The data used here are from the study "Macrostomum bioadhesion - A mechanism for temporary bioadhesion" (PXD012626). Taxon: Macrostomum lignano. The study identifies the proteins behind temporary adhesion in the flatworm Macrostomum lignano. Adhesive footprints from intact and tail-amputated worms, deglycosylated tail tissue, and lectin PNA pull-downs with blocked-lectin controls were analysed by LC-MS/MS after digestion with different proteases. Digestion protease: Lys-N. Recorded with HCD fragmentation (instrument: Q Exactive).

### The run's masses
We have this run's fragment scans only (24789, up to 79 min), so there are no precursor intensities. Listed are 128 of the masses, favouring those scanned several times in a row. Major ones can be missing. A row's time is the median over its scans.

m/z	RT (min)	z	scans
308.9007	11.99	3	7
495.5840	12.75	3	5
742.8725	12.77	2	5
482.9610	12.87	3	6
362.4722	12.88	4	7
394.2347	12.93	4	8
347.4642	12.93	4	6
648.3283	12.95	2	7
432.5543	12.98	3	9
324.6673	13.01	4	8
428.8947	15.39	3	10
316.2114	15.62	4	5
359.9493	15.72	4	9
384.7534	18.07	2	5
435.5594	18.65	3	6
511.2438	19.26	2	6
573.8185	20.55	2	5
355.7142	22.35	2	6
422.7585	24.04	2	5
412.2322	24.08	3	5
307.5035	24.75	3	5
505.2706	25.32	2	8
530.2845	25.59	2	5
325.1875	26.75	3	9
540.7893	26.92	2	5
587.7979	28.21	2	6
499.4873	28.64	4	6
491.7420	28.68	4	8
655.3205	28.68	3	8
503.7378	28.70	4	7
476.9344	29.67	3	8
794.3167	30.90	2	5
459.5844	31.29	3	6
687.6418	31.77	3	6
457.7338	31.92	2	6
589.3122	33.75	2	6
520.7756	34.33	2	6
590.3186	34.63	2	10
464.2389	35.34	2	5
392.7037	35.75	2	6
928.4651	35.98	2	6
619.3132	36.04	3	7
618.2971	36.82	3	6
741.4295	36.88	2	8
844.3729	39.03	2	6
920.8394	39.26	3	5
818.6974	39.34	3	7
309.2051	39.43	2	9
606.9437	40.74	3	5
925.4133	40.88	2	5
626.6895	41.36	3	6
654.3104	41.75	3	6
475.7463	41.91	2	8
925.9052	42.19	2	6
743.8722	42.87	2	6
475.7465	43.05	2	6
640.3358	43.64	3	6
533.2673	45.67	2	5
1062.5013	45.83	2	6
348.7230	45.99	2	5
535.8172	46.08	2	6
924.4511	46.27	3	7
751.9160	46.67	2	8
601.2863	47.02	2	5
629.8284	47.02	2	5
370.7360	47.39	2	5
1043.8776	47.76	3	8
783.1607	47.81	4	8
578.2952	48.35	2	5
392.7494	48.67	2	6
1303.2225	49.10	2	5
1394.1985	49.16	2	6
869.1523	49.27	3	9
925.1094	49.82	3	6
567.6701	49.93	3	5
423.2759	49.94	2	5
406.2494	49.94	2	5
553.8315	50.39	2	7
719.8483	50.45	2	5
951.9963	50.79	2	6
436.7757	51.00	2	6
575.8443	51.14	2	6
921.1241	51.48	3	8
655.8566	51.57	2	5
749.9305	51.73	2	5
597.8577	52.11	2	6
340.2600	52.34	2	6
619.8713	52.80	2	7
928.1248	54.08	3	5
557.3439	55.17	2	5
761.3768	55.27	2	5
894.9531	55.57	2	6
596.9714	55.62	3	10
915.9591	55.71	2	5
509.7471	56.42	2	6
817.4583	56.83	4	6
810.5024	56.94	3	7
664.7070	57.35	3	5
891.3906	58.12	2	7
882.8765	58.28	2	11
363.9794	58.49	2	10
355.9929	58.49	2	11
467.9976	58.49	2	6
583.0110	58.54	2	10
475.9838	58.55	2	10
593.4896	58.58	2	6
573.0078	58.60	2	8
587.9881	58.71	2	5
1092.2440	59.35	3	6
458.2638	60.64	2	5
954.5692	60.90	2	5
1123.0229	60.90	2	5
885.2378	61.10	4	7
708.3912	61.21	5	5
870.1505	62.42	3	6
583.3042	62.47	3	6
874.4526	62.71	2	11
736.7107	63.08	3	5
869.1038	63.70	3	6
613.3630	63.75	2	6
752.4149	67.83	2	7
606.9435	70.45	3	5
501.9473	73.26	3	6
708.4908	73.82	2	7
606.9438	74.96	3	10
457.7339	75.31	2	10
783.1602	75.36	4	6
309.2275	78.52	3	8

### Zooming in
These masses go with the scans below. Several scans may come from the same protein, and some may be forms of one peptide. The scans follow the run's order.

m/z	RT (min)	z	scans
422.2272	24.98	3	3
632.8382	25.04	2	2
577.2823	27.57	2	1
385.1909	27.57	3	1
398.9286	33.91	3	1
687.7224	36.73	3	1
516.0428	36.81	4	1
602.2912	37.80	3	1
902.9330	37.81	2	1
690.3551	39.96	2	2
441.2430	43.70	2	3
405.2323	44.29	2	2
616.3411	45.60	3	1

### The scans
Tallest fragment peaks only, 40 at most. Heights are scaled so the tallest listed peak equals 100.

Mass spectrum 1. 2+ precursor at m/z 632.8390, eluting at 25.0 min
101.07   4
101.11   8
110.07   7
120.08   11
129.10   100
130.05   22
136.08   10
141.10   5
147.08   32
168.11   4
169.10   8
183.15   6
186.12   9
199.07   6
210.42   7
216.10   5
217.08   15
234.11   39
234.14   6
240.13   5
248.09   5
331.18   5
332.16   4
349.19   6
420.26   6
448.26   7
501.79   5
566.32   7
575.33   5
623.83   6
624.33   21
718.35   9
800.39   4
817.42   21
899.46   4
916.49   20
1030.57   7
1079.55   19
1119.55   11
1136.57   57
First choice: KGYVVRISGGND [firm]
Fragment annotation: 101.11 a1, 136.08 immonium Y, 168.11 b2-18, 169.10 b2-17, 186.12 b2, 248.09 y2, 331.18 b3-18, 332.16 b3-17, 349.19 b3, 420.26 a4, 448.26 b4, 566.32 b11(2+), 623.83 precursor-18(2+), 624.33 precursor-17(2+), 718.35 y7, 800.39 y8-17, 817.42 y8, 899.46 y9-17, 916.49 y9, 1079.55 y10, 1119.55 y11-17, 1136.57 y11

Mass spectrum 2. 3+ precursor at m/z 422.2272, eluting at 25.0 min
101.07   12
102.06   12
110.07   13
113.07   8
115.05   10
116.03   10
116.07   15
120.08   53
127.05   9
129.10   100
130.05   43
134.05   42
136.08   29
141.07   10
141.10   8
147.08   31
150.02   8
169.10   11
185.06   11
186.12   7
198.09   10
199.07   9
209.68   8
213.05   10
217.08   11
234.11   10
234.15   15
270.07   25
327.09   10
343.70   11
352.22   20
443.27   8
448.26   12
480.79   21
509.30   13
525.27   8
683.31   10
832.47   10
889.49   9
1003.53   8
First choice: KGYVVRISGGND [firm]
Fragment annotation: 116.03 y1-18, 134.05 y1, 136.08 immonium Y, 169.10 b2-17, 186.12 b2, 343.70 b6-17(2+), 352.22 b6(2+), 443.27 b8-18(2+), 448.26 b4, 480.79 b9(2+), 509.30 b10(2+)

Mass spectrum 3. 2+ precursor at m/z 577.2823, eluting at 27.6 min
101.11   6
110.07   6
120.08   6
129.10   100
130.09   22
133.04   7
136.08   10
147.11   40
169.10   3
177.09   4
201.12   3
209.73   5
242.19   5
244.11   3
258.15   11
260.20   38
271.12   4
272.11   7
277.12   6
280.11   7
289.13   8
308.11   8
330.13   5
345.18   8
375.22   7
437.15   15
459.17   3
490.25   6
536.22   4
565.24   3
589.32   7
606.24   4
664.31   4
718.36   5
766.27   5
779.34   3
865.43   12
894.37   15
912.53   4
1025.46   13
First choice: KC[+57.0215]FEVDDIK [firm]
Fragment annotation: 101.11 a1, 120.08 immonium F, 129.10 y1-18, 130.09 y1-17, 133.04 immonium C(cam), 147.11 y1, 242.19 y2-18, 260.20 y2, 271.12 b2-18, 272.11 b2-17, 277.12 internal-FE, 280.11 internal-C[+57.0215]F-28, 289.13 b2, 308.11 internal-C[+57.0215]F, 330.13 internal-VDD, 375.22 y3, 437.15 internal-C[+57.0215]FE, 459.17 internal-EVDD, 490.25 y4, 536.22 internal-C[+57.0215]FEV, 565.24 b4, 589.32 y5, 664.31 b5, 718.36 y6, 779.34 b6, 865.43 y7, 894.37 b7, 1025.46 y8

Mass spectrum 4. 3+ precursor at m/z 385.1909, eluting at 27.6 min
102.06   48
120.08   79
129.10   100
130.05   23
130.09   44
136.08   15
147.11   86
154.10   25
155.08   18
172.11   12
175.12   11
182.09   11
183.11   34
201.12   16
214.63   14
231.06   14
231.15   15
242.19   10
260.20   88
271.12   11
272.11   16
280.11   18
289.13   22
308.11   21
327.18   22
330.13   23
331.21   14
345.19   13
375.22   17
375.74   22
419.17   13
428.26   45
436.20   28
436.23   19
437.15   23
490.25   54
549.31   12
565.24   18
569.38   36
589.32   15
Same neutral mass as scan 3, in a different charge state and at about the same time. Recurring here: that scan's b2, b4, y1, y2, y3, y4 and y5.
First choice: KC[+57.0215]FEVDDIK [firm]
Fragment annotation: 102.06 immonium E, 120.08 immonium F, 129.10 y1-18, 130.09 y1-17, 147.11 y1, 231.06 internal-DD, 242.19 y2-18, 260.20 y2, 271.12 b2-18, 272.11 b2-17, 280.11 internal-C[+57.0215]F-28, 289.13 b2, 308.11 internal-C[+57.0215]F, 330.13 internal-VDD, 375.22 y3, 419.17 b3-17, 436.20 b3, 437.15 internal-C[+57.0215]FE, 490.25 y4, 565.24 b4, 589.32 y5

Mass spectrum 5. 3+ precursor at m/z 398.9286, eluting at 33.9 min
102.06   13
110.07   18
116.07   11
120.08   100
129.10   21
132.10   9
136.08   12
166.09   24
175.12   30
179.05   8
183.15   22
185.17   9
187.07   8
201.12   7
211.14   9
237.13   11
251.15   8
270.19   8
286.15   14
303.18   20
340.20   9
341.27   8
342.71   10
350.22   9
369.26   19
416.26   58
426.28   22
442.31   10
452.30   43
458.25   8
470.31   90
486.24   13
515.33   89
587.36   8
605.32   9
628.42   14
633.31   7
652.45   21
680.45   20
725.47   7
First choice: RLVTPIVLQR [firm]
Fragment annotation: 175.12 y1, 183.15 internal-PI-28, 201.12 internal-VT, 211.14 internal-PI, 270.19 b2, 286.15 y2-17, 303.18 y2, 341.27 a3, 369.26 b3, 416.26 y3, 442.31 a4, 452.30 b4-18, 470.31 b4, 515.33 y4, 628.42 y5, 652.45 a6, 680.45 b6, 725.47 y6

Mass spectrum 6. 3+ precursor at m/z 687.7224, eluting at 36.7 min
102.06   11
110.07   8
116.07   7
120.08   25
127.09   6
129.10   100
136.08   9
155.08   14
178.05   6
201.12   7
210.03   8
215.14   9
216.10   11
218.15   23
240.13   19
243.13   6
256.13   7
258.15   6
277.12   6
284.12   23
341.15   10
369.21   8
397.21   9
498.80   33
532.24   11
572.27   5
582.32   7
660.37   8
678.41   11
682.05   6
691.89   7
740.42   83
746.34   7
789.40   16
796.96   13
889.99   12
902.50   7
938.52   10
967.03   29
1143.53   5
First choice: KGPGEIPGLTDTTVPRRLGP [good]
Fragment annotation: 102.06 immonium E, 116.07 y1, 155.08 y2-18, 284.12 internal-PGE, 341.15 internal-GPGE, 369.21 internal-PGLT, 397.21 internal-PGEI, 498.80 y9(2+), 582.32 b6, 678.41 y6-17, 682.05 precursor-17(3+), 691.89 y13(2+), 740.42 y14(2+), 796.96 y15(2+), 889.99 y17(2+), 938.52 y18(2+), 967.03 y19(2+)

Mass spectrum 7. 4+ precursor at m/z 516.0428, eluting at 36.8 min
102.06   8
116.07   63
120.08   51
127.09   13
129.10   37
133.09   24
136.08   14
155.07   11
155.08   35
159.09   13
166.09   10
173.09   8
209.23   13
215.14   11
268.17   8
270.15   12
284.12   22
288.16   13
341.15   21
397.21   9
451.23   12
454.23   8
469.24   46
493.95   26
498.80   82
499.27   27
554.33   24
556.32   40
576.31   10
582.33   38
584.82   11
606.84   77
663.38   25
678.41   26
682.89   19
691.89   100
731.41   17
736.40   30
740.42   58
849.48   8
The same neutral mass as scan 6, at another charge and at about the same time. The peaks in common include scan 6's b6, y1, y9(2+), y13(2+) and y14(2+).
First choice: KGPGEIPGLTDTTVPRRLGP [good]
Fragment annotation: 102.06 immonium E, 116.07 y1, 133.09 b3-18(2+), 155.08 y2-18, 173.09 y2, 215.14 internal-LT, 268.17 y3-18, 284.12 internal-PGE, 341.15 internal-GPGE, 397.21 internal-PGEI, 451.23 b5-18, 469.24 b5, 493.95 y14(3+), 498.80 y9(2+), 554.33 a6, 556.32 y10(2+), 582.33 b6, 606.84 y11(2+), 663.38 y12(2+), 678.41 y6-17, 682.89 y13-18(2+), 691.89 y13(2+), 731.41 y14-18(2+), 736.40 b8, 740.42 y14(2+), 849.48 b9

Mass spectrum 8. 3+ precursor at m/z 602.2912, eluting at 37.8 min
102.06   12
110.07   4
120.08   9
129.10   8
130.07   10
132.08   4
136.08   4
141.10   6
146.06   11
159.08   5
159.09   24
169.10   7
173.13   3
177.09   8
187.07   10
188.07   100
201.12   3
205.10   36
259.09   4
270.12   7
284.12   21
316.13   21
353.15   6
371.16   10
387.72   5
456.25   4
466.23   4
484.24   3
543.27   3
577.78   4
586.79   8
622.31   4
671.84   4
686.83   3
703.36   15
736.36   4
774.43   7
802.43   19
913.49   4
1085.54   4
First choice: KRMSAEVPADSLGEEW [good]
Fragment annotation: 102.06 immonium E, 159.09 immonium W, 205.10 y1, 284.12 internal-PAD, 316.13 y2-18, 371.16 internal-PADS, 484.24 internal-PADSL, 543.27 b10(2+), 577.78 b11-18(2+), 586.79 b11(2+), 671.84 b13(2+), 703.36 b6, 736.36 b14(2+), 774.43 a7, 802.43 b7, 1085.54 b10

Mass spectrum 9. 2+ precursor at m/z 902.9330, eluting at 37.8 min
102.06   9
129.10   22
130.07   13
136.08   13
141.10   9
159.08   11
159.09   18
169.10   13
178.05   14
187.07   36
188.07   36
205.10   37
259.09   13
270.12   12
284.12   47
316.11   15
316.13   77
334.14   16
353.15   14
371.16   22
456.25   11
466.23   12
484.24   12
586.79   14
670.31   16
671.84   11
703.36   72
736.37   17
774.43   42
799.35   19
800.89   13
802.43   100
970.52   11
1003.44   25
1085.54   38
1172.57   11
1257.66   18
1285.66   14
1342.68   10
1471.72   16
The same neutral mass as scan 8, at another charge and at about the same time. The peaks in common include that scan's b6, b7, b10, b11(2+), b13(2+), b14(2+) and y1.
First choice: KRMSAEVPADSLGEEW [firm]
Fragment annotation: 102.06 immonium E, 141.10 internal-PA-28, 159.08 internal-SA, 159.09 immonium W, 169.10 internal-PA, 187.07 internal-AD, 205.10 y1, 259.09 internal-EE, 284.12 internal-PAD, 316.11 internal-GEE, 316.13 y2-18, 334.14 y2, 371.16 internal-PADS, 484.24 internal-PADSL, 586.79 b11(2+), 671.84 b13(2+), 703.36 b6, 736.37 b14(2+), 774.43 a7, 800.89 b15(2+), 802.43 b7, 970.52 b9, 1003.44 y9, 1085.54 b10, 1172.57 b11, 1257.66 a12, 1285.66 b12, 1342.68 b13, 1471.72 b14

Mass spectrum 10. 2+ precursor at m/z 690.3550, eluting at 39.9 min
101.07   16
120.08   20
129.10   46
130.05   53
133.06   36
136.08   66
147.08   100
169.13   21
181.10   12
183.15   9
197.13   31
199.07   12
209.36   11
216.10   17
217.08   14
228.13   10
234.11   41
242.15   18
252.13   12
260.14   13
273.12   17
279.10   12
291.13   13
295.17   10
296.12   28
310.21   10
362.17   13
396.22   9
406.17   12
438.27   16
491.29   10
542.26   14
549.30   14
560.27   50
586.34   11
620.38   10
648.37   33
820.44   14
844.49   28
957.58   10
First choice: MKINVSFPTAGSQ [firm]
Fragment annotation: 101.07 immonium Q, 120.08 immonium F, 130.05 y1-17, 147.08 y1, 216.10 y2-18, 217.08 y2-17, 228.13 internal-IN, 234.11 y2, 260.14 b2, 273.12 y3-18, 291.13 y3, 362.17 y4, 542.26 y6-18, 560.27 y6, 586.34 b5, 820.44 b7

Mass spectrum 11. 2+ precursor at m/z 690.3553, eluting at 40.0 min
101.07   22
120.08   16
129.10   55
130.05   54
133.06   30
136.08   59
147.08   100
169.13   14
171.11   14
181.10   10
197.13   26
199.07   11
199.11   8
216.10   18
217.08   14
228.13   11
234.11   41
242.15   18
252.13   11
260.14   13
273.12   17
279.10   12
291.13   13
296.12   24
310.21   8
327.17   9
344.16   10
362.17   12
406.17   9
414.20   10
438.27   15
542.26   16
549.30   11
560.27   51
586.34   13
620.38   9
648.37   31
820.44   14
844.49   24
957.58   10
The same precursor as scan 10 and at about the same time. Shared peaks include that scan's b2, b5, b7, y1, y2, y3, y4 and y6.
First choice: MKINVSFPTAGSQ [firm]
Fragment annotation: 101.07 immonium Q, 120.08 immonium F, 130.05 y1-17, 147.08 y1, 171.11 internal-PT-28, 181.10 internal-PT-18, 199.11 internal-PT, 216.10 y2-18, 217.08 y2-17, 228.13 internal-IN, 234.11 y2, 260.14 b2, 273.12 y3-18, 291.13 y3, 327.17 internal-PTAG, 344.16 y4-18, 362.17 y4, 414.20 internal-PTAGS, 542.26 y6-18, 560.27 y6, 586.34 b5, 820.44 b7

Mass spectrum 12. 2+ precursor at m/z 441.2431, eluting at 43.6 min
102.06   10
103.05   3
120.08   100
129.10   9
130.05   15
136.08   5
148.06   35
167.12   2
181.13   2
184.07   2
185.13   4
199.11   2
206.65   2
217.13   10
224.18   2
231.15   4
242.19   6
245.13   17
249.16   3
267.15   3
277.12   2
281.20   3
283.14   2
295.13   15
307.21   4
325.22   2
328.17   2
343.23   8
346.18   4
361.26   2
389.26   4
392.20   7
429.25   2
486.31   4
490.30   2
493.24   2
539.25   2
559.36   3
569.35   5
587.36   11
First choice: KLTPFFE [firm]
Fragment annotation: 102.06 immonium E, 120.08 immonium F, 130.05 y1-18, 148.06 y1, 199.11 internal-TP, 217.13 internal-PF-28, 224.18 b2-18, 242.19 b2, 245.13 internal-PF, 277.12 y2-18, 295.13 y2, 325.22 b3-18, 328.17 internal-TPF-18, 343.23 b3, 346.18 internal-TPF, 392.20 internal-PFF, 493.24 internal-TPFF, 539.25 y4, 559.36 a5, 569.35 b5-18, 587.36 b5

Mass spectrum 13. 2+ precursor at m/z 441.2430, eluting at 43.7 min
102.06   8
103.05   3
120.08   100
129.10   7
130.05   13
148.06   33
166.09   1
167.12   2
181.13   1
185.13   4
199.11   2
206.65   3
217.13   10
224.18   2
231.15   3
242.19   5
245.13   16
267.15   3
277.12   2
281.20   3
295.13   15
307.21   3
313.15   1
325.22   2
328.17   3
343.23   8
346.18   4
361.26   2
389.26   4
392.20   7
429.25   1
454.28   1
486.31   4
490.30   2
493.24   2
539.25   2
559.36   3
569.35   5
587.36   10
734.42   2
Same precursor as scan 12 and at about the same time. Recurring here: scan 12's b2, b3, b5, y1, y2 and y4.
First choice: KLTPFFE [firm]
Fragment annotation: 102.06 immonium E, 120.08 immonium F, 130.05 y1-18, 148.06 y1, 199.11 internal-TP, 217.13 internal-PF-28, 224.18 b2-18, 242.19 b2, 245.13 internal-PF, 277.12 y2-18, 295.13 y2, 325.22 b3-18, 328.17 internal-TPF-18, 343.23 b3, 346.18 internal-TPF, 392.20 internal-PFF, 493.24 internal-TPFF, 539.25 y4, 559.36 a5, 569.35 b5-18, 587.36 b5, 734.42 b6

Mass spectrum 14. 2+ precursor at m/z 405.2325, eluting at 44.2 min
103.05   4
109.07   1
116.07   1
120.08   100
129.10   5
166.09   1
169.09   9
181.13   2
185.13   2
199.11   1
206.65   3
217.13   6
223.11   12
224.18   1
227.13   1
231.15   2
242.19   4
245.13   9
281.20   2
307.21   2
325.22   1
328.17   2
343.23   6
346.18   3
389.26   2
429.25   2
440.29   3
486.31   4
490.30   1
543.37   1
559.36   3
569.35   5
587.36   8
First choice: KLTPFFG [firm]
Fragment annotation: 120.08 immonium F, 199.11 internal-TP, 217.13 internal-PF-28, 223.11 y2, 224.18 b2-18, 242.19 b2, 245.13 internal-PF, 325.22 b3-18, 328.17 internal-TPF-18, 343.23 b3, 346.18 internal-TPF, 440.29 b4, 559.36 a5, 569.35 b5-18, 587.36 b5

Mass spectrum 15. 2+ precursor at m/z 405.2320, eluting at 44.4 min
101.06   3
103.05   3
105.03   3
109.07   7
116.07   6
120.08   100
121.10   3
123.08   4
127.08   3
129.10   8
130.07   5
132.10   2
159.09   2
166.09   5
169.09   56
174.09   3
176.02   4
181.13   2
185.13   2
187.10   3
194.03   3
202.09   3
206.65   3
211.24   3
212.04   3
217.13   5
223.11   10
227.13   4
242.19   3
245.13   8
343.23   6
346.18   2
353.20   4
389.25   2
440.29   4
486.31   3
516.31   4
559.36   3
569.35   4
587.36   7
The same precursor as scan 14 and at about the same time. Shared peaks include scan 14's b2, b3, b4, b5 and y2.
First choice: KLTPFFG [good]
Fragment annotation: 120.08 immonium F, 217.13 internal-PF-28, 223.11 y2, 242.19 b2, 245.13 internal-PF, 343.23 b3, 346.18 internal-TPF, 440.29 b4, 559.36 a5, 569.35 b5-18, 587.36 b5

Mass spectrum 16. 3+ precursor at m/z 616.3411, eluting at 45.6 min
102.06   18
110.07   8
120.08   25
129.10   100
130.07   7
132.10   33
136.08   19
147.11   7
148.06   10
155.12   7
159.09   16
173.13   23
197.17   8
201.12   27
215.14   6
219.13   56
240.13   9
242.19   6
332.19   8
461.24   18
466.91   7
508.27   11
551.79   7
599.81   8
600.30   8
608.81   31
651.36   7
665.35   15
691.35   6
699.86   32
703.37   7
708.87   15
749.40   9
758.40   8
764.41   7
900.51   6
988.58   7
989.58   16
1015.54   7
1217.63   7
First choice: KSVRGC[+57.0215]IVDSNLSVLSL [firm]
Fragment annotation: 132.10 y1, 201.12 y2-18, 219.13 y2, 508.27 b9(2+), 551.79 b10(2+), 599.81 b11-18(2+), 600.30 b11-17(2+), 608.81 b11(2+), 665.35 b12(2+), 699.86 b13-18(2+), 708.87 b13(2+), 749.40 b14-18(2+), 758.40 b14(2+), 900.51 b8, 1015.54 b9

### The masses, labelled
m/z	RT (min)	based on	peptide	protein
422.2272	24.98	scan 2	KGYVVRISGGND	Small ribosomal subunit protein eS6 (A0A267EI14)
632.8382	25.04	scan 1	KGYVVRISGGND	Small ribosomal subunit protein eS6 (A0A267EI14)
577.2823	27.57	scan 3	KC[+57.0215]FEVDDIK	Small ribosomal subunit protein eS6 (A0A267EI14)
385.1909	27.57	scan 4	KC[+57.0215]FEVDDIK	Small ribosomal subunit protein eS6 (A0A267EI14)
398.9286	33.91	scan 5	RLVTPIVLQR	Small ribosomal subunit protein eS6 (A0A267EI14)
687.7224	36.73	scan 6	KGPGEIPGLTDTTVPRRLGP	Small ribosomal subunit protein eS6 (A0A267EI14)
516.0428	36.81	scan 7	KGPGEIPGLTDTTVPRRLGP	Small ribosomal subunit protein eS6 (A0A267EI14)
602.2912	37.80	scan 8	KRMSAEVPADSLGEEW	Small ribosomal subunit protein eS6 (A0A267EI14)
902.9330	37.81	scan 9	KRMSAEVPADSLGEEW	Small ribosomal subunit protein eS6 (A0A267EI14)
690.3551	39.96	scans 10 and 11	MKINVSFPTAGSQ	Small ribosomal subunit protein eS6 (A0A267EI14)
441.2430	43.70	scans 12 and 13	KLTPFFE	Small ribosomal subunit protein eS6 (A0A267EI14)
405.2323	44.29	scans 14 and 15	KLTPFFG	a variant or close relative of Small ribosomal subunit protein eS6 (A0A267EI14)
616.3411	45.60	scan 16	KSVRGC[+57.0215]IVDSNLSVLSL	Small ribosomal subunit protein eS6 (A0A267EI14)

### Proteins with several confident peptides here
- Scans 1, 2, 3, 4, 5, 6, 7, 8, 9, 10, 11, 12, 13, 14, 15 and 16: 9 peptides of Small ribosomal subunit protein eS6 (BOX15_Mlig027410g1, A0A267EI14) or of its close relatives.